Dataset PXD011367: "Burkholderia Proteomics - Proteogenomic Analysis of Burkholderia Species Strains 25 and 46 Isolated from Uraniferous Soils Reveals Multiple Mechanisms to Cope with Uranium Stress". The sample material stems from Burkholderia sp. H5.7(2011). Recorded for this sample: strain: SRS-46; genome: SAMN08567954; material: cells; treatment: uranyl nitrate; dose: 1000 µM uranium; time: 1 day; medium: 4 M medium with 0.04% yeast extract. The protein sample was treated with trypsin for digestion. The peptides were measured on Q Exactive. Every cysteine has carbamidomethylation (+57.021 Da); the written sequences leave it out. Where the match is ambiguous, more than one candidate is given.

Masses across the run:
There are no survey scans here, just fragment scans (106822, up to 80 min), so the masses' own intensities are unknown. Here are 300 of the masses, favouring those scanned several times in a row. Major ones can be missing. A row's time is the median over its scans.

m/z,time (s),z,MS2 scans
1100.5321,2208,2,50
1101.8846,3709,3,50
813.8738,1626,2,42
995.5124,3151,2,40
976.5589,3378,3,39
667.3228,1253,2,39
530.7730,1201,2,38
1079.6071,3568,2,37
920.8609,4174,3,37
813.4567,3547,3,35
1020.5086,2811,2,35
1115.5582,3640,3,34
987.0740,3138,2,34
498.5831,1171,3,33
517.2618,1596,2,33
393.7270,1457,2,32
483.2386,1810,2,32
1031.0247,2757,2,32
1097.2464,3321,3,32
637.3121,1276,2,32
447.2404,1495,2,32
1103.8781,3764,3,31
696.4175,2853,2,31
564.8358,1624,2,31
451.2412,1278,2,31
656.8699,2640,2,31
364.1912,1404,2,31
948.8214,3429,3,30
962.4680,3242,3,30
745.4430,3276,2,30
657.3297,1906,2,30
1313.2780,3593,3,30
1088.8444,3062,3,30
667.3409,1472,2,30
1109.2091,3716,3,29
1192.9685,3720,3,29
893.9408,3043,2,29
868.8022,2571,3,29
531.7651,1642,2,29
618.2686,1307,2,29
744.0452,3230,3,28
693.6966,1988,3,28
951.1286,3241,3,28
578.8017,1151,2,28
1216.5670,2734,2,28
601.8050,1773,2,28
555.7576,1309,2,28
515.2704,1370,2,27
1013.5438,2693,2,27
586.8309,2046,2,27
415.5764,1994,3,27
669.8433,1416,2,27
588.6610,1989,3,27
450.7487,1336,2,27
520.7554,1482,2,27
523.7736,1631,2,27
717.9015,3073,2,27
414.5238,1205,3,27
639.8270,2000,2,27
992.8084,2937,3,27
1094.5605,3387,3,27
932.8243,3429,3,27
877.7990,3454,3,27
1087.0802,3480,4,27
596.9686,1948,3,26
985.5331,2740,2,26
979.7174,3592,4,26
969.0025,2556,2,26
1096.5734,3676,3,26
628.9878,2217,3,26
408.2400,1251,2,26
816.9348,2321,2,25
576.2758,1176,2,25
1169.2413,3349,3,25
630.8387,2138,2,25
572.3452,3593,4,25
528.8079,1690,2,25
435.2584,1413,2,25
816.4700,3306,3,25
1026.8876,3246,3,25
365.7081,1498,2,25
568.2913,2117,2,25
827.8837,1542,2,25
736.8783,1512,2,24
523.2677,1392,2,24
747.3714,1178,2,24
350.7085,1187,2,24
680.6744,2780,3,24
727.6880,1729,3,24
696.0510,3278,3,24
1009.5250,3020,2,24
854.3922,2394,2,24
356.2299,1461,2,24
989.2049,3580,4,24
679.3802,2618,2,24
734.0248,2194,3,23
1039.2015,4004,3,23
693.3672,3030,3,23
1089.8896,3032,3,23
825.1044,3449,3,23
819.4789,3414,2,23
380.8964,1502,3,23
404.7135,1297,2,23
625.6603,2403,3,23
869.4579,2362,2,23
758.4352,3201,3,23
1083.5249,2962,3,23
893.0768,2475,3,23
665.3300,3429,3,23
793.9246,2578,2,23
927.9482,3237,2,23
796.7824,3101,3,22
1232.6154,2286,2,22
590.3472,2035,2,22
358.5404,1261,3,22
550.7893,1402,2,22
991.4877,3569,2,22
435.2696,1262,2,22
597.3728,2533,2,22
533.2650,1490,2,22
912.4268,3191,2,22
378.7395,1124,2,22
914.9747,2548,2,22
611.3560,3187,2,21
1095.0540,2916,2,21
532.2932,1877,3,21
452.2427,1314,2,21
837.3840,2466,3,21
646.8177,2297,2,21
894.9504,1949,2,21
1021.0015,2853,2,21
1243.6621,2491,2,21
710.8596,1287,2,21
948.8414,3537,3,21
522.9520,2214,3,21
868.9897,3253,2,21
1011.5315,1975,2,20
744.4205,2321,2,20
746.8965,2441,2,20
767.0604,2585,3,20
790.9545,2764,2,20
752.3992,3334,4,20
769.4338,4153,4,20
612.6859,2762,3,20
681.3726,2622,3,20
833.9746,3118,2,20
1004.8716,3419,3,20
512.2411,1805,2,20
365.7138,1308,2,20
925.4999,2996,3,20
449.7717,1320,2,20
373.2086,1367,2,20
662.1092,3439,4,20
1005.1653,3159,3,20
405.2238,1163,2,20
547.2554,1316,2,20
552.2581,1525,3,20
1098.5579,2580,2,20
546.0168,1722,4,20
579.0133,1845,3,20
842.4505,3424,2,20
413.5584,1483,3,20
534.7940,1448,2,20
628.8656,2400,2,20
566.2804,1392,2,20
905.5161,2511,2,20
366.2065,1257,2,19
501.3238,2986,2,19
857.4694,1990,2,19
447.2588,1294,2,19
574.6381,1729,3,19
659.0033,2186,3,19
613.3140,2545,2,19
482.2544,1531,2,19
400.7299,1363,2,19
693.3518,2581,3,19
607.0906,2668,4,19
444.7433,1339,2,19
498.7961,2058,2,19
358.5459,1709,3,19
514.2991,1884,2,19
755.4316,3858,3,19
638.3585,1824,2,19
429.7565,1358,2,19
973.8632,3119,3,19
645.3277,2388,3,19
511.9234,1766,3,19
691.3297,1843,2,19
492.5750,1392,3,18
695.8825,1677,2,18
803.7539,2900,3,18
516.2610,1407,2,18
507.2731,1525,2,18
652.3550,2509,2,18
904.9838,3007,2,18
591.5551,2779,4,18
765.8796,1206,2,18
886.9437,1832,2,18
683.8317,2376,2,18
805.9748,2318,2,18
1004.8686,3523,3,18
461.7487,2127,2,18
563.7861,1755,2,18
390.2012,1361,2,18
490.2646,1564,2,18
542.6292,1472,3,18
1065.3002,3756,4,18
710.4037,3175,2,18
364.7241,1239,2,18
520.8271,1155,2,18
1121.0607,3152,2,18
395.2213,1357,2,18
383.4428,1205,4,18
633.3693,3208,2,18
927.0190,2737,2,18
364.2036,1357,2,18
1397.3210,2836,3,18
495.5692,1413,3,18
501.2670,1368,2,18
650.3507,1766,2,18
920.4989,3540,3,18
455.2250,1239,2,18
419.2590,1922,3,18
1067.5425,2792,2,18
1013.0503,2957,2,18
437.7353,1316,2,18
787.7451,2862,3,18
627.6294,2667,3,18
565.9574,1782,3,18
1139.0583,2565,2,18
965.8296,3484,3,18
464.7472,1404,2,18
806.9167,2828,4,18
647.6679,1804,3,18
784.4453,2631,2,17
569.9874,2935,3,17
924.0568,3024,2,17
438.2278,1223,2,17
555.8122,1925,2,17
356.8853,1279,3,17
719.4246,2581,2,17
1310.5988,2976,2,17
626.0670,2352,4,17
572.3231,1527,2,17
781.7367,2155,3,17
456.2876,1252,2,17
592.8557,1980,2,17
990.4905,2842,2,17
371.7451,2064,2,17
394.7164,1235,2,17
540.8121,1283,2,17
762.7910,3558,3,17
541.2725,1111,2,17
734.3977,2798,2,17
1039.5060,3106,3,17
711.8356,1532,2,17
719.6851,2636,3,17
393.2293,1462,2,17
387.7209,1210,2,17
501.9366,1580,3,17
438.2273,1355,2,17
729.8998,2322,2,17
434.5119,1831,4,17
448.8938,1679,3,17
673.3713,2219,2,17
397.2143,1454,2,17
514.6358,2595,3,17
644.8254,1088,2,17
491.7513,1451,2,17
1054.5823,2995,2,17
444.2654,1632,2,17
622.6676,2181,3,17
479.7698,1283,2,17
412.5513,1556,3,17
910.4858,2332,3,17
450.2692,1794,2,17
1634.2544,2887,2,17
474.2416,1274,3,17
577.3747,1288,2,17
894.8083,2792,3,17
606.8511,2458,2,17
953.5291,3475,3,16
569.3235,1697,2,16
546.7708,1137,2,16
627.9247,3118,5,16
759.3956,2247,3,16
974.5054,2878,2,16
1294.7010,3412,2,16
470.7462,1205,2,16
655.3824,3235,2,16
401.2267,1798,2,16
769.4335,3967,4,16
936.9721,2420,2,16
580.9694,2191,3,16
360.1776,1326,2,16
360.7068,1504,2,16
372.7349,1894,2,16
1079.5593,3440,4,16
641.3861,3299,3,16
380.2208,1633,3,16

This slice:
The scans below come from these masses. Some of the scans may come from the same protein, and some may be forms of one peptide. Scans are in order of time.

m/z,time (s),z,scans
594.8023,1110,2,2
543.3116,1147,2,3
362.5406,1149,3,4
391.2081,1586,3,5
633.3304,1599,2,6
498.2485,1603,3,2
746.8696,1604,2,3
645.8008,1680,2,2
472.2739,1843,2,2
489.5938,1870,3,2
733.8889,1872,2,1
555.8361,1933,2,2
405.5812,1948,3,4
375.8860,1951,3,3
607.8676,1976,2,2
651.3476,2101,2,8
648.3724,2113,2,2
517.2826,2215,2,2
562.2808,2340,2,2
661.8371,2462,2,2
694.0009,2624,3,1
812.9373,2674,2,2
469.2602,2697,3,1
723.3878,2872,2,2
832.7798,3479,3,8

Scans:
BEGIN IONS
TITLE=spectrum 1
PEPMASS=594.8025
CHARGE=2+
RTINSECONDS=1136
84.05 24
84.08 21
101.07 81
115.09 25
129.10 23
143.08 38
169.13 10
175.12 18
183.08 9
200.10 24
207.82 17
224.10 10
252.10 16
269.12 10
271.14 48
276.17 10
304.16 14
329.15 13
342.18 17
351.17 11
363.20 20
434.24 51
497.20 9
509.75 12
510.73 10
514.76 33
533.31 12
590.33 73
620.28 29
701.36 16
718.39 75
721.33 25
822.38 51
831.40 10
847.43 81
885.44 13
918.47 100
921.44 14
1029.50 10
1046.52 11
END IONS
Ions assigned:
| m/z | ion |
|---|---|
| 918.47 | y9 |
| 101.07 | Imm-Q |
| 847.43 | y8 |
| 718.39 | y7 |
| 590.33 | y6 |
| 434.24 | y4 |
| 271.14 | b3 |
| 143.08 | b2 |
| 514.76 | y10-H2O++ |
| 115.09 | a2 |
| 200.10 | int AQ |
| 84.05 | Imm-E-H2O |
| 363.20 | y3 |
| 175.12 | y1 |
| 342.18 | b4 |
| 701.36 | y7-NH3 |
| 329.15 | int QAE |
| 533.31 | y5 |
| 1046.52 | y10 |
| 276.17 | y2 |
| 1029.50 | y10-NH3 |
Sequence: AAQAEQGVASTR, near certain, 99%
From: tRNA (guanine-N(1)-)-methyltransferase (trmD, A0A1R1J4C2, Burkholderia ubonensis)

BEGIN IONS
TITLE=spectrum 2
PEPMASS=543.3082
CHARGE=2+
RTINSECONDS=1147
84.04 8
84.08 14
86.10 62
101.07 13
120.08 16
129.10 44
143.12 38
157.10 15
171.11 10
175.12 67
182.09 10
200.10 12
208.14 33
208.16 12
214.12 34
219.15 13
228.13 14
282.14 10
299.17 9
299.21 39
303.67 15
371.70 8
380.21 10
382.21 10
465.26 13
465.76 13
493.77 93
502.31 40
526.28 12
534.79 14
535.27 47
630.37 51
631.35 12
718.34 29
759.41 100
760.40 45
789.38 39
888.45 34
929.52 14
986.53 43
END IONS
Ions assigned:
| m/z | ion |
|---|---|
| 759.41 | y6 |
| 493.77 | y9++ |
| 175.12 | y1 |
| 86.10 | Imm-L/I |
| 630.37 | y5 |
| 129.10 | a2 |
| 986.53 | y9 |
| 502.31 | y4 |
| 143.12 | int GI-CO |
| 214.12 | b3 |
| 157.10 | b2 |
| 534.79 | p-NH3++ |
| 929.52 | y8 |
| 84.08 | Imm-K-NH3 |
| 228.13 | int GGI |
| 101.07 | Imm-Q |
| 465.26 | y8++ |
| 200.10 | int QA |
| 171.11 | int GI |
| 380.21 | y6++ |
| 84.04 | Imm-E-H2O |
Sequence: VGGIEQAQKR, near certain, 99%
From: DEAD/DEAH box helicase (VL15_02970, A0A0J5X5V3, Burkholderia cepacia)

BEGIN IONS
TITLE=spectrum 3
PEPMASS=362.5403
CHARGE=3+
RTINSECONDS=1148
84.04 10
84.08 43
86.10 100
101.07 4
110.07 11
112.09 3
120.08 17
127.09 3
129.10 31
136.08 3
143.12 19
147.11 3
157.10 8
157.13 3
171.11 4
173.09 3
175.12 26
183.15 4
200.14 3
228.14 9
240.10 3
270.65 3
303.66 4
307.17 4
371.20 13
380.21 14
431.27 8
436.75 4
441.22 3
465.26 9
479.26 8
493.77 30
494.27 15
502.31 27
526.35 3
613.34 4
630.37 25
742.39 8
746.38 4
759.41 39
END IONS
The same neutral mass as scan 2, in a different charge state and at about the same time. Recurring here: scan 2's b2, y1, y4, y5, y6, y6++, y8++ and y9++.
Ions assigned:
| m/z | ion |
|---|---|
| 86.10 | Imm-L/I |
| 84.08 | Imm-K-NH3 |
| 759.41 | y6 |
| 129.10 | a2 |
| 493.77 | y9++ |
| 502.31 | y4 |
| 175.12 | y1 |
| 630.37 | y5 |
| 143.12 | int GI-CO |
| 380.21 | y6++ |
| 371.20 | y6-H2O++ |
| 84.04 | Imm-E-H2O |
| 228.14 | int GGI |
| 465.26 | y8++ |
| 742.39 | y6-NH3 |
| 157.10 | b2 |
| 431.27 | y3 |
| 101.07 | Imm-Q |
| 436.75 | y7++ |
| 613.34 | y5-NH3 |
| 171.11 | int GI |
| 307.17 | y5-NH3++ |
| 112.09 | Imm-R-NH3 |
Sequence: VGGIEQAQKR, near certain, 99%
From: DEAD/DEAH box helicase (VL15_02970, A0A0J5X5V3, Burkholderia cepacia)

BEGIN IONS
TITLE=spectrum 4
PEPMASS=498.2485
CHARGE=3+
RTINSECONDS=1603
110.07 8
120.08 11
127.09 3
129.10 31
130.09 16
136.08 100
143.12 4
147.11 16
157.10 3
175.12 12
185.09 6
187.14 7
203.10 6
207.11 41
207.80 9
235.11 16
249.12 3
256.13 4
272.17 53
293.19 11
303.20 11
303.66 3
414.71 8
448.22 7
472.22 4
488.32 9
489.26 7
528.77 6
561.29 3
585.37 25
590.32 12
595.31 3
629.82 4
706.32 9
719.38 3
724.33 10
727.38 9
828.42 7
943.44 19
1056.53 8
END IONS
Ions assigned:
| m/z | ion |
|---|---|
| 136.08 | Imm-Y |
| 207.11 | a2 |
| 129.10 | y1-H2O |
| 943.44 | y9 |
| 147.11 | y1 |
| 130.09 | y1-NH3 |
| 235.11 | b2 |
| 590.32 | y6 |
| 303.20 | y3 |
| 727.38 | y7 |
| 414.71 | y8++ |
| 1056.53 | y10 |
| 110.07 | Imm-H |
| 489.26 | y5 |
| 828.42 | y8 |
| 203.10 | int TT |
| 528.77 | y10++ |
| 185.09 | int TT-H2O |
| 472.22 | y9++ |
| 629.82 | y12++ |
| 157.10 | int GV |
Sequence: YATTIDTHTADGVK, near certain, 99%
From: Threonine synthase (WK53_15720, A0AAW3N848, Burkholderia ubonensis)

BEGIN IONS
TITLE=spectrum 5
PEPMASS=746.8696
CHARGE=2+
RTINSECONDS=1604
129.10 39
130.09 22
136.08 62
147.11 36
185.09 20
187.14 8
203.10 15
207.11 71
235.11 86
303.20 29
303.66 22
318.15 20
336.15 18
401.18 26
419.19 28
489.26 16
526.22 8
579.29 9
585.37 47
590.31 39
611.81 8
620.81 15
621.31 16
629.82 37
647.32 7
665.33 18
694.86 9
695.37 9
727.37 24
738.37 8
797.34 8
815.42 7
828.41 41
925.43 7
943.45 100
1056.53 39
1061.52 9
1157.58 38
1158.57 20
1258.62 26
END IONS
The same neutral mass as scan 4, at another charge and at about the same time. The peaks in common include scan 4's y3, y5, y6, y7, y8, y9, y10 and y12++.
Ions assigned:
| m/z | ion |
|---|---|
| 943.45 | y9 |
| 235.11 | b2 |
| 207.11 | a2 |
| 136.08 | Imm-Y |
| 828.41 | y8 |
| 129.10 | y1-H2O |
| 1056.53 | y10 |
| 590.31 | y6 |
| 1157.58 | y11 |
| 629.82 | y12++ |
| 147.11 | y1 |
| 303.20 | y3 |
| 419.19 | b4-H2O |
| 1258.62 | y12 |
| 727.37 | y7 |
| 130.09 | y1-NH3 |
| 185.09 | int TT-H2O |
| 318.15 | b3-H2O |
| 336.15 | b3 |
| 665.33 | y13++ |
| 489.26 | y5 |
| 621.31 | y12-NH3++ |
| 620.81 | y12-H2O++ |
| 203.10 | int TT |
| 579.29 | y11++ |
| 925.43 | y9-H2O |
Sequence: YATTIDTHTADGVK, near certain, 99%
From: Threonine synthase (WK53_15720, A0AAW3N848, Burkholderia ubonensis)

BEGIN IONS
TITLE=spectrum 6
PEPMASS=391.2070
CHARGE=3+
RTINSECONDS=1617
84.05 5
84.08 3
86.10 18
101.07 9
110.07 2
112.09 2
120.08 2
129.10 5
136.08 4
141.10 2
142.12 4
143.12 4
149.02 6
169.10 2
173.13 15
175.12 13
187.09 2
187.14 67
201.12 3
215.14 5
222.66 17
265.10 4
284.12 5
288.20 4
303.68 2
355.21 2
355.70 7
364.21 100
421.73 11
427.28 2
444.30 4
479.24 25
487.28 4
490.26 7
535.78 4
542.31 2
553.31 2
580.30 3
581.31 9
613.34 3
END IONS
Ions assigned:
| m/z | ion |
|---|---|
| 364.21 | y6++ |
| 187.14 | a2 |
| 479.24 | y8++ |
| 86.10 | Imm-L/I |
| 222.66 | y3++ |
| 175.12 | y1 |
| 421.73 | y7++ |
| 355.70 | y6-NH3++ |
| 215.14 | b2 |
| 284.12 | int DPA |
| 444.30 | y3 |
| 535.78 | y9++ |
| 613.34 | y5-NH3 |
| 553.31 | int PADLR |
| 112.09 | Imm-R-NH3 |
| 427.28 | y3-NH3 |
| 355.21 | y6-H2O++ |
| 141.10 | int PA-CO |
| 169.10 | int PA |
| 542.31 | y4-NH3 |
Sequence: TIDDPADLRR, near certain, 99%
From: 1-deoxy-D-xylulose-5-phosphate synthase (dxs, A0A119C0F9, Burkholderia cepacia)

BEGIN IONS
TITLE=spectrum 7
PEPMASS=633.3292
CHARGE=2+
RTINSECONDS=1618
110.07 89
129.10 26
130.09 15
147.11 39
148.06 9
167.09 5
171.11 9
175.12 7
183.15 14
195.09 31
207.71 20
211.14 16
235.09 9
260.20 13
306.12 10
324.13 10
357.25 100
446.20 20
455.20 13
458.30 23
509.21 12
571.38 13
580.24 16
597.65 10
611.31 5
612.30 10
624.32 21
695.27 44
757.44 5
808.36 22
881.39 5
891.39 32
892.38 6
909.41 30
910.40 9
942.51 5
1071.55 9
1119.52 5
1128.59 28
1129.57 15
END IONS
Ions assigned:
| m/z | ion |
|---|---|
| 357.25 | y3 |
| 110.07 | Imm-H |
| 695.27 | b7 |
| 147.11 | y1 |
| 891.39 | b9-H2O |
| 195.09 | b2 |
| 909.41 | b9 |
| 1128.59 | y11 |
| 129.10 | y1-H2O |
| 458.30 | y4 |
| 808.36 | b8 |
| 624.32 | p-H2O++ |
| 446.20 | b9-H2O++ |
| 211.14 | int PL |
| 580.24 | b6 |
| 130.09 | y1-NH3 |
| 183.15 | int PL-CO |
| 571.38 | y5 |
| 455.20 | b9++ |
| 260.20 | y2 |
| 509.21 | b5 |
| 324.13 | b3 |
| 306.12 | b3-H2O |
| 1071.55 | y10 |
| 892.38 | b9-NH3 |
| 942.51 | y9 |
| 167.09 | a2 |
| 1119.52 | b11 |
| 757.44 | y7 |
Sequence: HGENAADITPLK, near certain, 99%
From: Threonine synthase (WK53_15720, A0AAW3N848, Burkholderia ubonensis)

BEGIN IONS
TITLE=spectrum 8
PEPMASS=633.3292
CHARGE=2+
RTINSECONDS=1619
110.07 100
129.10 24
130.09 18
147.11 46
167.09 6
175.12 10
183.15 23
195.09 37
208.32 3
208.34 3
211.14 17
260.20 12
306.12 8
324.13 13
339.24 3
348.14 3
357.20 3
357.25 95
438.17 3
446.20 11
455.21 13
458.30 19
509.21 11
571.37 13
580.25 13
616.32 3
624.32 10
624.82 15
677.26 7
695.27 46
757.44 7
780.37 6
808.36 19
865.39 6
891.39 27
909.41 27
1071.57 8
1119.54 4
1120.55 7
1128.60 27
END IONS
Same precursor as scan 7 and at about the same time. Recurring here: scan 7's b11, y1, y2, y3, y4, y7, y10 and y11.
Ions assigned:
| m/z | ion |
|---|---|
| 110.07 | Imm-H |
| 357.25 | y3 |
| 695.27 | b7 |
| 147.11 | y1 |
| 195.09 | b2 |
| 891.39 | b9-H2O |
| 1128.60 | y11 |
| 909.41 | b9 |
| 129.10 | y1-H2O |
| 183.15 | int PL-CO |
| 808.36 | b8 |
| 458.30 | y4 |
| 130.09 | y1-NH3 |
| 211.14 | int PL |
| 580.25 | b6 |
| 455.21 | b9++ |
| 324.13 | b3 |
| 260.20 | y2 |
| 509.21 | b5 |
| 446.20 | b9-H2O++ |
| 624.32 | p-H2O++ |
| 306.12 | b3-H2O |
| 1071.57 | y10 |
| 757.44 | y7 |
| 167.09 | a2 |
| 780.37 | a8 |
| 1119.54 | b11 |
| 339.24 | y3-H2O |
| 438.17 | b4 |
| 348.14 | b7++ |
Sequence: HGENAADITPLK, near certain, 99%
From: Threonine synthase (WK53_15720, A0AAW3N848, Burkholderia ubonensis)

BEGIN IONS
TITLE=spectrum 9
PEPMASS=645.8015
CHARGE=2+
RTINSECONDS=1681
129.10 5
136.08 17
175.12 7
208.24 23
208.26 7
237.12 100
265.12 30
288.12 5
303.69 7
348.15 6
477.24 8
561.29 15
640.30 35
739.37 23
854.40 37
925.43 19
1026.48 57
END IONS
Ions assigned:
| m/z | ion |
|---|---|
| 237.12 | a2 |
| 1026.48 | y9 |
| 854.40 | y7 |
| 640.30 | y5 |
| 265.12 | b2 |
| 739.37 | y6 |
| 925.43 | y8 |
| 136.08 | Imm-Y |
| 477.24 | y4 |
| 175.12 | y1 |
| 348.15 | b3-H2O |
| 288.12 | int TAD |
Sequence: TYTADVYSNTR, near certain, 99%
From: a variant or close relative of Threonine synthase (WK53_15720, A0AAW3N848, Burkholderia ubonensis)

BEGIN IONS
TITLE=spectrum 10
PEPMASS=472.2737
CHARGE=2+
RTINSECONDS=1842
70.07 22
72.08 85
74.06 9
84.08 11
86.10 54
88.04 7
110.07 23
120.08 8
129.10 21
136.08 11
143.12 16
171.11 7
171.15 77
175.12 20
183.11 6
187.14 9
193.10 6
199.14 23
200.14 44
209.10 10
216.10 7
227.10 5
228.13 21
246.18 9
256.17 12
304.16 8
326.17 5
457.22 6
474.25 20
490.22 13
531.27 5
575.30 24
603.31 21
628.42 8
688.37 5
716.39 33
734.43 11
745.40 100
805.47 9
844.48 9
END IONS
Ions assigned:
| m/z | ion |
|---|---|
| 745.40 | y7 |
| 72.08 | Imm-V |
| 171.15 | a2 |
| 86.10 | Imm-L/I |
| 575.30 | y5 |
| 199.14 | b2 |
| 70.07 | Imm-P |
| 175.12 | y1 |
| 474.25 | y4 |
| 143.12 | int GI-CO |
| 256.17 | b3 |
| 844.48 | y8 |
| 74.06 | Imm-T |
| 171.11 | int GI |
| 457.22 | y4-NH3 |
| 688.37 | y6 |
Sequence: VVGITPAMR, very likely, 95%
From: 1-deoxy-D-xylulose-5-phosphate synthase (dxs, A0A119C0F9, Burkholderia cepacia)

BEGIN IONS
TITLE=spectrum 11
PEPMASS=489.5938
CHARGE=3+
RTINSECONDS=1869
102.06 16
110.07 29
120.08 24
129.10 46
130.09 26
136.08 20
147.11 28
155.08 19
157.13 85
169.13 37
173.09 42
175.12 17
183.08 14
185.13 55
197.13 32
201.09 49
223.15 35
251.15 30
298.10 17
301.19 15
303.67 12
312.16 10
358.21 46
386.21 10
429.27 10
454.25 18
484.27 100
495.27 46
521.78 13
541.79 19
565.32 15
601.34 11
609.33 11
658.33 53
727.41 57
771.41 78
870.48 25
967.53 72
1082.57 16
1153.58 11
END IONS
Ions assigned:
| m/z | ion |
|---|---|
| 484.27 | y9++ |
| 157.13 | a2 |
| 771.41 | y7 |
| 967.53 | y9 |
| 185.13 | b2 |
| 658.33 | y6 |
| 201.09 | int AE |
| 358.21 | y4 |
| 129.10 | y1-H2O |
| 495.27 | y5 |
| 173.09 | int AE-CO |
| 169.13 | int PV-CO |
| 197.13 | int PV |
| 110.07 | Imm-H |
| 147.11 | y1 |
| 130.09 | y1-NH3 |
| 870.48 | y8 |
| 136.08 | Imm-Y |
| 541.79 | y10++ |
| 155.08 | int GP |
| 1082.57 | y10 |
| 102.06 | Imm-E |
| 301.19 | y3 |
| 183.08 | int AE-H2O |
| 386.21 | y7++ |
| 312.16 | int DPV |
Sequence: LAEADPVLYHGPGK, near certain, 99%
From: 1-deoxy-D-xylulose-5-phosphate synthase (dxs, A0A119C0F9, Burkholderia cepacia)

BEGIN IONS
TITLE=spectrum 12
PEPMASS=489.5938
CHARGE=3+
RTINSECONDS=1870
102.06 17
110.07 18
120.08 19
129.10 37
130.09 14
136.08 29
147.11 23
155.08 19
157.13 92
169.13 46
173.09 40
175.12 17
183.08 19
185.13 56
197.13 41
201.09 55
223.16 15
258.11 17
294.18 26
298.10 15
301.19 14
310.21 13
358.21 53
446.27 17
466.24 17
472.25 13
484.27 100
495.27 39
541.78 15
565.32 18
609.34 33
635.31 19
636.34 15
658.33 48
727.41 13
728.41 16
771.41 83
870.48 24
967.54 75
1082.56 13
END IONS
Same precursor as scan 11 and at about the same time. Shared peaks include that scan's y5, y6, y7, y8, y9, y9++, y10 and y10++.
Ions assigned:
| m/z | ion |
|---|---|
| 484.27 | y9++ |
| 157.13 | a2 |
| 771.41 | y7 |
| 967.54 | y9 |
| 185.13 | b2 |
| 201.09 | int AE |
| 358.21 | y4 |
| 658.33 | y6 |
| 169.13 | int PV-CO |
| 197.13 | int PV |
| 173.09 | int AE-CO |
| 495.27 | y5 |
| 129.10 | y1-H2O |
| 136.08 | Imm-Y |
| 870.48 | y8 |
| 147.11 | y1 |
| 155.08 | int GP |
| 183.08 | int AE-H2O |
| 110.07 | Imm-H |
| 102.06 | Imm-E |
| 541.78 | y10++ |
| 130.09 | y1-NH3 |
| 301.19 | y3 |
| 1082.56 | y10 |
Sequence: LAEADPVLYHGPGK, near certain, 99%
From: 1-deoxy-D-xylulose-5-phosphate synthase (dxs, A0A119C0F9, Burkholderia cepacia)

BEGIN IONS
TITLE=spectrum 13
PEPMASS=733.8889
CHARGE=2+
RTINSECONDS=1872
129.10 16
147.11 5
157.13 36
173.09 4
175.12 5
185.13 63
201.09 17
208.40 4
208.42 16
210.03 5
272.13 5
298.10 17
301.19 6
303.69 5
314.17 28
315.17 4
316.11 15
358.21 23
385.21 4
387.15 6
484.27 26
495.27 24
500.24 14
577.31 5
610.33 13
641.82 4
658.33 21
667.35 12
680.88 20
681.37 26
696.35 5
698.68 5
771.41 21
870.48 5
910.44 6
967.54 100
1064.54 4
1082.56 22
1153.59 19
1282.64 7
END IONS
Same neutral mass as scan 11, in a different charge state and at about the same time. The peaks in common include that scan's y4, y5, y6, y7, y8, y9, y9++ and y10.
Ions assigned:
| m/z | ion |
|---|---|
| 967.54 | y9 |
| 185.13 | b2 |
| 157.13 | a2 |
| 314.17 | b3 |
| 484.27 | y9++ |
| 495.27 | y5 |
| 358.21 | y4 |
| 1082.56 | y10 |
| 658.33 | y6 |
| 771.41 | y7 |
| 1153.59 | y11 |
| 298.10 | int EAD-H2O |
| 201.09 | int AE |
| 129.10 | y1-H2O |
| 316.11 | int EAD |
| 500.24 | b5 |
| 610.33 | int PVLYH |
| 1282.64 | y12 |
| 387.15 | int AEAD |
| 301.19 | y3 |
| 696.35 | b7 |
| 577.31 | y11++ |
| 870.48 | y8 |
| 147.11 | y1 |
| 272.13 | int AEA |
| 641.82 | y12++ |
| 385.21 | b4 |
| 173.09 | int AE-CO |
| 1064.54 | y10-H2O |
Sequence: LAEADPVLYHGPGK, near certain, 99%
From: 1-deoxy-D-xylulose-5-phosphate synthase (dxs, A0A119C0F9, Burkholderia cepacia)

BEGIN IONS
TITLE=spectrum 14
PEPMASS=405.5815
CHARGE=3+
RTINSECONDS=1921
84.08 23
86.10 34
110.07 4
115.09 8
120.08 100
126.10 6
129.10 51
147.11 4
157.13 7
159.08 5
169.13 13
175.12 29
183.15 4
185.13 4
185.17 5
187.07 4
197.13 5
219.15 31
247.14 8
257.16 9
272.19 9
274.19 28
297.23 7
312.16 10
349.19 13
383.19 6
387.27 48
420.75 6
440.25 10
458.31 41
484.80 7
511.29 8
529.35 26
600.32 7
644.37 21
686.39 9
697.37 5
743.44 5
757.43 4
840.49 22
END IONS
Ions assigned:
| m/z | ion |
|---|---|
| 120.08 | Imm-F |
| 387.27 | y3 |
| 458.31 | y4 |
| 86.10 | Imm-L/I |
| 219.15 | a2 |
| 175.12 | y1 |
| 274.19 | y2 |
| 529.35 | y5 |
| 84.08 | Imm-K-NH3 |
| 840.49 | y8 |
| 644.37 | y6 |
| 169.13 | int PV-CO |
| 312.16 | int PVD |
| 440.25 | int KPVD |
| 257.16 | y2-NH3 |
| 686.39 | b6 |
| 247.14 | b2 |
| 484.80 | y9++ |
| 157.13 | int AL-CO |
| 420.75 | y8++ |
| 383.19 | int PVDA |
| 743.44 | y7 |
| 197.13 | int PV |
| 159.08 | int DA-CO |
| 757.43 | b7 |
| 185.13 | int AL |
| 187.07 | int DA |
Sequence: FVKPVDAALVR, near certain, 99%
From: 1-deoxy-D-xylulose-5-phosphate synthase (dxs, A0A119C0F9, Burkholderia cepacia)

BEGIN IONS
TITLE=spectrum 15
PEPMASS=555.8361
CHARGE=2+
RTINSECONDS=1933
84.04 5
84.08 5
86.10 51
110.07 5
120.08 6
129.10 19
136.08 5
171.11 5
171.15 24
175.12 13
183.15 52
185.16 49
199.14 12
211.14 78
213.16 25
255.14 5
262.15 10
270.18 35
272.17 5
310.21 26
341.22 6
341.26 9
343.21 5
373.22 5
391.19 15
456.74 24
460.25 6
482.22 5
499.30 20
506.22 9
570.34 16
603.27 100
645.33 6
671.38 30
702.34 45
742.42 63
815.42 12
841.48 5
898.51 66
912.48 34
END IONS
Ions assigned:
| m/z | ion |
|---|---|
| 898.51 | y10 |
| 742.42 | y8 |
| 86.10 | Imm-L/I |
| 185.16 | a2 |
| 270.18 | b3 |
| 671.38 | y7 |
| 213.16 | b2 |
| 499.30 | y5 |
| 570.34 | y6 |
| 175.12 | y1 |
| 341.22 | int LGVA |
| 841.48 | y9 |
| 343.21 | y3 |
| 255.14 | y2-NH3 |
| 171.11 | int LG |
| 272.17 | y2 |
Sequence: VLGVATAGVAPR, near certain, 99%
From: a variant or close relative of Beta-ketoadipyl CoA thiolase (WJ68_08500, A0ABD4E5J2, Burkholderia ubonensis)
Likely also present: VVPIVPDESR (2+, m/z 555.81): b2 199.14, y2 262.15, y3 391.19, y4 506.22, y5 603.27, y6 702.34, y7 815.42, y8 912.48

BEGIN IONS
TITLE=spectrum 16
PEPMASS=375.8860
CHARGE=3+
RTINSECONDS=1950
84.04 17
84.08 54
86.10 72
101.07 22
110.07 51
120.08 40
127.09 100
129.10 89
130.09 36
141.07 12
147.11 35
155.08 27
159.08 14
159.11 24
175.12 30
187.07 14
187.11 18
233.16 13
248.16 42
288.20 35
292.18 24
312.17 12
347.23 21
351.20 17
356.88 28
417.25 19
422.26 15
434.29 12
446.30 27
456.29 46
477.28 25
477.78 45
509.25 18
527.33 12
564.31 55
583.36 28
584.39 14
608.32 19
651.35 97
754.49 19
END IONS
Ions assigned:
| m/z | ion |
|---|---|
| 127.09 | a2 |
| 129.10 | y1-H2O |
| 86.10 | Imm-L/I |
| 84.08 | Imm-K-NH3 |
| 110.07 | Imm-H |
| 477.78 | y8-NH3++ |
| 248.16 | y2 |
| 120.08 | Imm-F |
| 130.09 | y1-NH3 |
| 147.11 | y1 |
| 356.88 | y9+++ |
| 583.36 | y5 |
| 446.30 | y4 |
| 155.08 | b2 |
| 477.28 | y8-H2O++ |
| 292.18 | y5++ |
| 101.07 | Imm-Q |
| 347.23 | y3 |
| 84.04 | Imm-Q-NH3 |
| 422.26 | y7++ |
Sequence: GPQFLHVVTK, near certain, 99%
From: 1-deoxy-D-xylulose-5-phosphate synthase (dxs, A0A119C0F9, Burkholderia cepacia)

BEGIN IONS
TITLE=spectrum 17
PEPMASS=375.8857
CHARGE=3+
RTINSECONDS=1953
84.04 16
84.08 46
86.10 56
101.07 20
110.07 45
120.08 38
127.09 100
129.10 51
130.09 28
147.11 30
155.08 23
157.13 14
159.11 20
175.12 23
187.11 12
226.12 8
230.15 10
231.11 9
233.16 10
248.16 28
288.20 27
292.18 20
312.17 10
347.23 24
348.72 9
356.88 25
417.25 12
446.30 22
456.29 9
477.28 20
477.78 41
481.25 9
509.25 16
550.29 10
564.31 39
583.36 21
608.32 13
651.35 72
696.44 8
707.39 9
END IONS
Same precursor as scan 16 and at about the same time. Shared peaks include that scan's b2, y1, y2, y3, y4, y5, y5++ and y9+++.
Ions assigned:
| m/z | ion |
|---|---|
| 127.09 | a2 |
| 86.10 | Imm-L/I |
| 129.10 | y1-H2O |
| 84.08 | Imm-K-NH3 |
| 110.07 | Imm-H |
| 477.78 | y8-NH3++ |
| 120.08 | Imm-F |
| 147.11 | y1 |
| 248.16 | y2 |
| 130.09 | y1-NH3 |
| 356.88 | y9+++ |
| 347.23 | y3 |
| 155.08 | b2 |
| 446.30 | y4 |
| 583.36 | y5 |
| 101.07 | Imm-Q |
| 477.28 | y8-H2O++ |
| 292.18 | y5++ |
| 84.04 | Imm-Q-NH3 |
| 230.15 | y2-H2O |
| 348.72 | y6++ |
| 696.44 | y6 |
| 226.12 | int PQ |
Sequence: GPQFLHVVTK, near certain, 99%
From: 1-deoxy-D-xylulose-5-phosphate synthase (dxs, A0A119C0F9, Burkholderia cepacia)

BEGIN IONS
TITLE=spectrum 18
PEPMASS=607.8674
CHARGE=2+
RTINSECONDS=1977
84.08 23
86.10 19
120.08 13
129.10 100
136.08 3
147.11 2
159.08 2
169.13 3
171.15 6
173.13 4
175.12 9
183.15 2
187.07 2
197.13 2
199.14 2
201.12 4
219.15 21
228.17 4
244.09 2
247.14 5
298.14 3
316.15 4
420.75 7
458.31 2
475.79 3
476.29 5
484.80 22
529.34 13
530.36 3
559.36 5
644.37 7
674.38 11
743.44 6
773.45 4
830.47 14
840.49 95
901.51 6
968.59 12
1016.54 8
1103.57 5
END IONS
Same neutral mass as scan 14, in a different charge state. Recurring here: that scan's y1, y4, y5, y6, y7, y8, y8++ and y9++.
Ions assigned:
| m/z | ion |
|---|---|
| 840.49 | y8 |
| 84.08 | Imm-K-NH3 |
| 484.80 | y9++ |
| 219.15 | a2 |
| 86.10 | Imm-L/I |
| 120.08 | Imm-F |
| 529.34 | y5 |
| 968.59 | y9 |
| 175.12 | y1 |
| 420.75 | y8++ |
| 644.37 | y6 |
| 743.44 | y7 |
| 247.14 | b2 |
| 476.29 | y9-NH3++ |
| 228.17 | int VK |
| 169.13 | int PV-CO |
| 475.79 | y9-H2O++ |
| 187.07 | int DA |
| 159.08 | int DA-CO |
| 458.31 | y4 |
| 197.13 | int PV |
Sequence: FVKPVDAALVR, near certain, 99%
From: 1-deoxy-D-xylulose-5-phosphate synthase (dxs, A0A119C0F9, Burkholderia cepacia)
Likely also present: LSDAGVDTAVIR (2+, m/z 608.83): b2 201.12, b3 316.15, y5 559.36, y6 674.38, y7 773.45, y8 830.47, y9 901.51, y10 1016.54, y11 1103.57

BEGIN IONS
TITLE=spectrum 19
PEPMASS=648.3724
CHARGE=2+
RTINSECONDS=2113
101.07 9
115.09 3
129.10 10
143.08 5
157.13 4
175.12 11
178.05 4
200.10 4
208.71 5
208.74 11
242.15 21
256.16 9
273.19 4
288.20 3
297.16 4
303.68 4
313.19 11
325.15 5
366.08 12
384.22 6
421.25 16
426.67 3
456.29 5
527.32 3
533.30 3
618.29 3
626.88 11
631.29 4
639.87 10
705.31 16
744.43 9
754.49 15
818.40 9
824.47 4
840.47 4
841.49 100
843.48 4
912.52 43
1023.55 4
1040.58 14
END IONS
Ions assigned:
| m/z | ion |
|---|---|
| 841.49 | y8 |
| 912.52 | y9 |
| 242.15 | int LQ |
| 421.25 | y8++ |
| 1040.58 | y10 |
| 313.19 | int ALQ |
| 175.12 | y1 |
| 101.07 | Imm-Q |
| 256.16 | b3 |
| 744.43 | y7 |
| 384.22 | b4 |
| 143.08 | b2 |
| 200.10 | int QA |
| 297.16 | int QAP |
| 824.47 | y8-NH3 |
| 1023.55 | y10-NH3 |
| 115.09 | a2 |
| 288.20 | y2 |
Sequence: AALQAPANGTLLR, near certain, 99%
From: DUF3971 domain-containing protein (DF015_15605, A0AB74DBT1, Burkholderia ubonensis)

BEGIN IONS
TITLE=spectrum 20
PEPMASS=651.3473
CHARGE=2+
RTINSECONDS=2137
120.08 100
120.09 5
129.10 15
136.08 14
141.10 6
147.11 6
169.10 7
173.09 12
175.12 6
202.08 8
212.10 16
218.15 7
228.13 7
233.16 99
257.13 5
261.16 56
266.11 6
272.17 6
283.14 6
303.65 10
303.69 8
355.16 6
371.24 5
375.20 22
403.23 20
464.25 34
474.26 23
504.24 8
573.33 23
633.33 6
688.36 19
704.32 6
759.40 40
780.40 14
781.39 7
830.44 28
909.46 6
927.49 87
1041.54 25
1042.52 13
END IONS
Ions assigned:
| m/z | ion |
|---|---|
| 120.08 | Imm-F |
| 233.16 | a2 |
| 927.49 | y10 |
| 261.16 | b2 |
| 759.40 | y8 |
| 464.25 | y10++ |
| 830.44 | y9 |
| 1041.54 | y11 |
| 474.26 | y5 |
| 573.33 | y6 |
| 375.20 | b3 |
| 403.23 | y4 |
| 688.36 | y7 |
| 212.10 | int NP |
| 129.10 | y1-H2O |
| 218.15 | y2 |
| 228.13 | int LN |
| 169.10 | int PA |
| 355.16 | int PAAD |
| 283.14 | int NPA |
| 147.11 | y1 |
| 141.10 | int PA-CO |
| 257.13 | int AGQ |
Sequence: FLNPAADVAGQAK, near certain, 99%
From: 1-deoxy-D-xylulose-5-phosphate synthase (dxs, A0A119C0F9, Burkholderia cepacia)

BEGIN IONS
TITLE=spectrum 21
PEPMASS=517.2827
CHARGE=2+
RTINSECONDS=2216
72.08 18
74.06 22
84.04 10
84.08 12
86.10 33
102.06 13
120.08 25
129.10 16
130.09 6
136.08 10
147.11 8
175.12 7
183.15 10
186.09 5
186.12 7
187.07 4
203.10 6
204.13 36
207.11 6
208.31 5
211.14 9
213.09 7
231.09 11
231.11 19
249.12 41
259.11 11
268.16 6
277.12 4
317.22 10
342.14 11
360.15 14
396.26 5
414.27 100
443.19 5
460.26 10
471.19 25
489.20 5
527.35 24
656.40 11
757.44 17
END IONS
Ions assigned:
| m/z | ion |
|---|---|
| 414.27 | y4 |
| 249.12 | a2 |
| 204.13 | y2 |
| 86.10 | Imm-L/I |
| 120.08 | Imm-F |
| 527.35 | y5 |
| 74.06 | Imm-T |
| 757.44 | y7 |
| 129.10 | y1-H2O |
| 360.15 | b3-H2O |
| 102.06 | a1 |
| 84.08 | Imm-K-NH3 |
| 656.40 | y6 |
| 259.11 | b2-H2O |
| 84.04 | Imm-E-H2O |
| 183.15 | int IP-CO |
| 317.22 | y3 |
| 211.14 | int IP |
| 147.11 | y1 |
| 186.12 | y2-H2O |
| 130.09 | y1-NH3 |
| 268.16 | int PLG |
| 396.26 | y4-H2O |
| 489.20 | b4-H2O |
| 277.12 | b2 |
Sequence: EFTEIPLGK, near certain, 99%
From: 1-deoxy-D-xylulose-5-phosphate synthase (dxs, A0A119C0F9, Burkholderia cepacia)

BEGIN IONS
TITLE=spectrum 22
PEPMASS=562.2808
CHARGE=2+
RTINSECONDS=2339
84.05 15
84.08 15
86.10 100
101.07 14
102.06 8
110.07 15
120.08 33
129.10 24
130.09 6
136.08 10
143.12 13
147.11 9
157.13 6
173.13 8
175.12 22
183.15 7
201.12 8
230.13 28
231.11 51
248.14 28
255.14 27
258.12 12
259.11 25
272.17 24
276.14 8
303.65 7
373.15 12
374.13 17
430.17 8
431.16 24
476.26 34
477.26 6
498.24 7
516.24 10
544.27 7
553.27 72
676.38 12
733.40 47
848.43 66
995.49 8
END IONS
Ions assigned:
| m/z | ion |
|---|---|
| 86.10 | Imm-L/I |
| 553.27 | p-H2O++ |
| 848.43 | y8 |
| 733.40 | y7 |
| 476.26 | y4 |
| 120.08 | Imm-F |
| 248.14 | a2 |
| 255.14 | y2-NH3 |
| 259.11 | b2-NH3 |
| 431.16 | b4-NH3 |
| 272.17 | y2 |
| 175.12 | y1 |
| 374.13 | b3-NH3 |
| 84.05 | Imm-Q-NH3 |
| 101.07 | a1 |
| 373.15 | b3-H2O |
| 258.12 | b2-H2O |
| 676.38 | y6 |
| 201.12 | int IS |
| 173.13 | int IS-CO |
| 995.49 | y9 |
| 276.14 | b2 |
| 430.17 | b4-H2O |
Sequence: QFDGISGFPR, near certain, 99%
From: a variant or close relative of 1-deoxy-D-xylulose-5-phosphate synthase (dxs, A0A119C0F9, Burkholderia cepacia)

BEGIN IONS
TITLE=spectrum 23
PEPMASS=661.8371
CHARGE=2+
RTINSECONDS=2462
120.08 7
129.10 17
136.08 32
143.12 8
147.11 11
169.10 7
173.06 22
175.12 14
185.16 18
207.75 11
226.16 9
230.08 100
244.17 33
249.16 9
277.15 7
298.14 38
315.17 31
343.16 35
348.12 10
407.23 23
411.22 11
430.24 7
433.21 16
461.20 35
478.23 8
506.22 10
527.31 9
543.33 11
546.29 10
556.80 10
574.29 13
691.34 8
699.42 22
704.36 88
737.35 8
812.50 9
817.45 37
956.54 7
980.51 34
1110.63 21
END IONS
Ions assigned:
| m/z | ion |
|---|---|
| 230.08 | b3 |
| 704.36 | y6 |
| 298.14 | int PAE |
| 817.45 | y7 |
| 343.16 | b4 |
| 461.20 | int PAEY |
| 980.51 | y8 |
| 244.17 | y2 |
| 136.08 | Imm-Y |
| 315.17 | a4 |
| 407.23 | y3 |
| 173.06 | b2 |
| 129.10 | y1-H2O |
| 147.11 | y1 |
| 411.22 | int LPAE |
| 506.22 | b5 |
| 226.16 | y2-H2O |
| 249.16 | int LY-CO |
| 478.23 | a5 |
| 277.15 | int LY |
| 169.10 | int PA |
Sequence: DGGLYLPAEYPK, near certain, 99%
From: Threonine synthase (WK53_15720, A0AAW3N848, Burkholderia ubonensis)

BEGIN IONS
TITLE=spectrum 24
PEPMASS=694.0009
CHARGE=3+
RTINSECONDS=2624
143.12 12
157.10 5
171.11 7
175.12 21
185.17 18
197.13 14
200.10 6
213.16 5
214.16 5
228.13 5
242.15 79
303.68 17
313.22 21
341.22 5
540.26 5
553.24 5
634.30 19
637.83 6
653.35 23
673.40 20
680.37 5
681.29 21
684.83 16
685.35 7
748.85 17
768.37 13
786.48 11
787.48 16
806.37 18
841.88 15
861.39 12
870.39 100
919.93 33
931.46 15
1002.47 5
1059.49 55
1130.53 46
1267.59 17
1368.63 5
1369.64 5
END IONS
Ions assigned:
| m/z | ion |
|---|---|
| 870.39 | y17++ |
| 242.15 | b3 |
| 1059.49 | y9 |
| 1130.53 | y10 |
| 919.93 | y18++ |
| 653.35 | y5 |
| 175.12 | y1 |
| 313.22 | a4 |
| 634.30 | y11++ |
| 185.17 | int LV-CO |
| 806.37 | y15++ |
| 748.85 | y14++ |
| 1267.59 | y11 |
| 841.88 | y16++ |
| 768.37 | y6 |
| 143.12 | int GL-CO |
| 861.39 | y17-H2O++ |
| 171.11 | int GL |
| 200.10 | int AGA |
| 213.16 | int LV |
| 1369.64 | y12 isotope |
| 1368.63 | y12 |
| 341.22 | b4 |
| 1002.47 | y8 |
| 540.26 | y4 |
| 157.10 | int VG |
| 214.16 | a3 |
| 228.13 | int VGA |
Sequence: AGLVGADGATHAGAYDLAFM(ox)R, near certain, 99%
From: 1-deoxy-D-xylulose-5-phosphate synthase (dxs, A0A119C0F9, Burkholderia cepacia)

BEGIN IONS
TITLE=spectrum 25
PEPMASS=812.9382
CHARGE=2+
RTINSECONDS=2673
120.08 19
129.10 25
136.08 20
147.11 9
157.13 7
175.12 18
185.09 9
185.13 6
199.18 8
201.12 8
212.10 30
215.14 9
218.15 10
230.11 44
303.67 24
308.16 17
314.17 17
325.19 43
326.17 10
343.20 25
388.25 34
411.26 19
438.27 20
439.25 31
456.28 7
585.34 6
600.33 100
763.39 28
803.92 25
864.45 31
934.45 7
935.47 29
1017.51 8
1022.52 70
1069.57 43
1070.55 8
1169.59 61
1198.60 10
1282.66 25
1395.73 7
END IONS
Ions assigned:
| m/z | ion |
|---|---|
| 600.33 | y6 |
| 1022.52 | y10 |
| 1169.59 | y11 |
| 230.11 | b2 |
| 325.19 | b3-H2O |
| 388.25 | y4 |
| 864.45 | y8 |
| 439.25 | b4-NH3 |
| 212.10 | b2-H2O |
| 935.47 | y9 |
| 763.39 | y7 |
| 1282.66 | y12 |
| 129.10 | y1-H2O |
| 343.20 | b3 |
| 803.92 | p-H2O++ |
| 136.08 | Imm-Y |
| 438.27 | b4-H2O |
| 120.08 | Imm-F |
| 326.17 | b3-NH3 |
| 218.15 | y2 |
| 215.14 | int TL |
| 147.11 | y1 |
| 201.12 | y2-NH3 |
| 157.13 | int IA-CO |
| 1395.73 | y13 |
| 456.28 | b4 |
| 185.13 | int IA |
| 585.34 | b5-H2O |
Sequence: QTLLFSATYPDGIAK, near certain, 99%
From: a variant or close relative of DEAD/DEAH box helicase (VL15_02970, A0A0J5X5V3, Burkholderia cepacia)

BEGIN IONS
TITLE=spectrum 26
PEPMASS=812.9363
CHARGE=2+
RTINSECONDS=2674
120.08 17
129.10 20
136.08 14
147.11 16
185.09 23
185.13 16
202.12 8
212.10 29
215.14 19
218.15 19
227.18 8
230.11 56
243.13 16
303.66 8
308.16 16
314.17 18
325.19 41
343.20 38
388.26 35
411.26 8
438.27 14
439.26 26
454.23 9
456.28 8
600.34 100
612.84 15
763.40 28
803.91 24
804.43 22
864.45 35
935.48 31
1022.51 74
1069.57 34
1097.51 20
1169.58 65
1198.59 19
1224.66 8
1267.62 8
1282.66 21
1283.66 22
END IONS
Same precursor as scan 25 and at about the same time. Shared peaks include scan 25's y4, y6, y7, y8, y9, y10, y11 and y12.
Ions assigned:
| m/z | ion |
|---|---|
| 600.34 | y6 |
| 1022.51 | y10 |
| 1169.58 | y11 |
| 230.11 | b2 |
| 325.19 | b3-H2O |
| 343.20 | b3 |
| 388.26 | y4 |
| 864.45 | y8 |
| 935.48 | y9 |
| 212.10 | b2-H2O |
| 763.40 | y7 |
| 439.26 | b4-NH3 |
| 804.43 | p-NH3++ |
| 1283.66 | y12 isotope |
| 1282.66 | y12 |
| 129.10 | y1-H2O |
| 218.15 | y2 |
| 215.14 | int TL |
| 120.08 | Imm-F |
| 147.11 | y1 |
| 185.13 | int IA |
| 136.08 | Imm-Y |
| 438.27 | b4-H2O |
| 454.23 | int PDGIA |
| 456.28 | b4 |
| 227.18 | int LL |
| 202.12 | a2 |
Sequence: QTLLFSATYPDGIAK, near certain, 99%
From: a variant or close relative of DEAD/DEAH box helicase (VL15_02970, A0A0J5X5V3, Burkholderia cepacia)

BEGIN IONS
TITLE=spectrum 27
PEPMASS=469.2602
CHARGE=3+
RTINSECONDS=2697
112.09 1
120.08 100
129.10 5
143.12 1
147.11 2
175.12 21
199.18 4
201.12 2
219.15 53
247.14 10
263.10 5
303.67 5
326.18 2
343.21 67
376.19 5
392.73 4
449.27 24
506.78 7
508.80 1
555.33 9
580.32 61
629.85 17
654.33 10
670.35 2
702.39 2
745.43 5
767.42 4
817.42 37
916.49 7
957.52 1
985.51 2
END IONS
Ions assigned:
| m/z | ion |
|---|---|
| 120.08 | Imm-F |
| 343.21 | y3 |
| 580.32 | y10++ |
| 219.15 | a2 |
| 449.27 | y8++ |
| 175.12 | y1 |
| 629.85 | y11++ |
| 247.14 | b2 |
| 654.33 | y6-NH3 |
| 506.78 | y9++ |
| 376.19 | int FDL |
| 263.10 | int FD |
| 767.42 | y7-NH3 |
| 392.73 | y7++ |
| 326.18 | y3-NH3 |
| 112.09 | Imm-R-NH3 |
Sequence: FVFDLLGRDPAR, near certain, 99%
From: Threonine synthase (WK53_15720, A0AAW3N848, Burkholderia ubonensis)

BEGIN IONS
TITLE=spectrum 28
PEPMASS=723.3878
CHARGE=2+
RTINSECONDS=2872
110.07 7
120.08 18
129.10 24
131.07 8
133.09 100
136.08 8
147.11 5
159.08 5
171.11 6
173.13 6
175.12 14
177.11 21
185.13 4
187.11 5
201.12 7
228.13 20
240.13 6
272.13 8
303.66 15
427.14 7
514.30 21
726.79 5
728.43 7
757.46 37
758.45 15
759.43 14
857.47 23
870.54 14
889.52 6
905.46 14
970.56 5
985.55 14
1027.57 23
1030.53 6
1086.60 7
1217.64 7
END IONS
Ions assigned:
| m/z | ion |
|---|---|
| 1027.57 | y9 |
| 857.47 | y7 |
| 514.30 | y4 |
| 120.08 | Imm-F |
| 175.12 | y1 |
| 272.13 | b3 |
| 728.43 | y6 |
| 970.56 | y8 |
| 187.11 | a2 |
Sequence: VDGFGLETLPLER, near certain, 99%
From: Dihydrolipoyl dehydrogenase (WJ96_01020, A0AAW3MM87, Burkholderia ubonensis)

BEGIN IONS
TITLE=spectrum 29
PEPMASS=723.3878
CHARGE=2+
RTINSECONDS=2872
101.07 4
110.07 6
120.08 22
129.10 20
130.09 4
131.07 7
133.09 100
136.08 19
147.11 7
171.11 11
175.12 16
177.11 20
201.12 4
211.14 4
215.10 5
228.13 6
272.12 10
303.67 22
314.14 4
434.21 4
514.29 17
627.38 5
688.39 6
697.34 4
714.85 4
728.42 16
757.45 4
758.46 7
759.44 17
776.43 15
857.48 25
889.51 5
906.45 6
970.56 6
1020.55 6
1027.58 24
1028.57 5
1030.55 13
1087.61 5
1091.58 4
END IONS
The same precursor as scan 28 and at about the same time. Recurring here: scan 28's b3, y1, y4, y6, y7, y8 and y9.
Ions assigned:
| m/z | ion |
|---|---|
| 857.48 | y7 |
| 1027.58 | y9 |
| 120.08 | Imm-F |
| 514.29 | y4 |
| 728.42 | y6 |
| 175.12 | y1 |
| 272.12 | b3 |
| 970.56 | y8 |
| 215.10 | b2 |
| 627.38 | y5 |
Sequence: VDGFGLETLPLER, near certain, 99%
From: Dihydrolipoyl dehydrogenase (WJ96_01020, A0AAW3MM87, Burkholderia ubonensis)

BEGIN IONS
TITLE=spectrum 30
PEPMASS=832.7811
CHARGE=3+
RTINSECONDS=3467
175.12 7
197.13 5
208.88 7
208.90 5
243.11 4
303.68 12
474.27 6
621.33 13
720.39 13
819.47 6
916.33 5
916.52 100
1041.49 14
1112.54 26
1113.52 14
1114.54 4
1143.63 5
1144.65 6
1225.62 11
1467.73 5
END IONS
Ions assigned:
| m/z | ion |
|---|---|
| 916.52 | y8 |
| 1112.54 | b10 |
| 1041.49 | b9 |
| 720.39 | y6 |
| 621.33 | y5 |
| 1225.62 | b11 |
| 175.12 | y1 |
| 819.47 | y7 |
| 474.27 | y4 |
| 1467.73 | b13 |
| 197.13 | int PV |
| 243.11 | int QN |
Sequence: GYDQLIHDVALQNLPVVFAIDR, very likely, 90%
From: a variant or close relative of 1-deoxy-D-xylulose-5-phosphate synthase (dxs, A0A119C0F9, Burkholderia cepacia)

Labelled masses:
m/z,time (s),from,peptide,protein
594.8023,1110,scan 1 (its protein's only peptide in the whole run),AAQAEQGVASTR,trmD (rests on one peptide)
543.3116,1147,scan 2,VGGIEQAQKR,DEAD/DEAH box helicase (A0A0J5X5V3)
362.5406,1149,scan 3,VGGIEQAQKR,DEAD/DEAH box helicase (A0A0J5X5V3)
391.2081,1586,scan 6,TIDDPADLRR,dxs
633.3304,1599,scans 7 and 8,HGENAADITPLK,Threonine synthase (A0AAW3N848)
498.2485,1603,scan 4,YATTIDTHTADGVK,Threonine synthase (A0AAW3N848)
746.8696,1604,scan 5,YATTIDTHTADGVK,Threonine synthase (A0AAW3N848)
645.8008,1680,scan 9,TYTADVYSNTR,a variant or close relative of Threonine synthase (A0AAW3N848)
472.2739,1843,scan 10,VVGITPAMR,dxs
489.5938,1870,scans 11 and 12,LAEADPVLYHGPGK,dxs
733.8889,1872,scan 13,LAEADPVLYHGPGK,dxs
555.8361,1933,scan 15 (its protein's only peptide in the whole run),VLGVATAGVAPR,a variant or close relative of Beta-ketoadipyl CoA thiolase (A0ABD4E5J2) (rests on one peptide)
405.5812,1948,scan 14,FVKPVDAALVR,dxs
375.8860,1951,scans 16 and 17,GPQFLHVVTK,dxs
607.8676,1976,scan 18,FVKPVDAALVR,dxs
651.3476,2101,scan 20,FLNPAADVAGQAK,dxs
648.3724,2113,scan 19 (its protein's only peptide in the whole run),AALQAPANGTLLR,DUF3971 domain-containing protein (A0AB74DBT1) (rests on one peptide)
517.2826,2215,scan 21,EFTEIPLGK,dxs
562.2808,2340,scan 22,QFDGISGFPR,a variant or close relative of dxs
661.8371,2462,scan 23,DGGLYLPAEYPK,Threonine synthase (A0AAW3N848)
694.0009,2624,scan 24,AGLVGADGATHAGAYDLAFM(ox)R,dxs
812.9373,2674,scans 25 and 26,QTLLFSATYPDGIAK,a variant or close relative of DEAD/DEAH box helicase (A0A0J5X5V3)
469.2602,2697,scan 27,FVFDLLGRDPAR,Threonine synthase (A0AAW3N848)
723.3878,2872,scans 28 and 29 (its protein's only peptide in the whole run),VDGFGLETLPLER,Dihydrolipoyl dehydrogenase (A0AAW3MM87) (rests on one peptide)
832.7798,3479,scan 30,GYDQLIHDVALQNLPVVFAIDR,a variant or close relative of dxs

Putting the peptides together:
- Scans 2, 3, 25 and 26: 2 peptides of DEAD/DEAH box helicase (VL15_02970, A0A0J5X5V3, Burkholderia cepacia) or of its close relatives.
- Scans 4, 5, 7, 8, 9, 23 and 27: 5 peptides of Threonine synthase (WK53_15720, A0AAW3N848, Burkholderia ubonensis) or of its close relatives.
- Scans 6, 10, 11, 12, 13, 14, 16, 17, 18, 20, 21, 22, 24 and 30: 10 peptides of 1-deoxy-D-xylulose-5-phosphate synthase (dxs, A0A119C0F9, Burkholderia cepacia) or of its close relatives.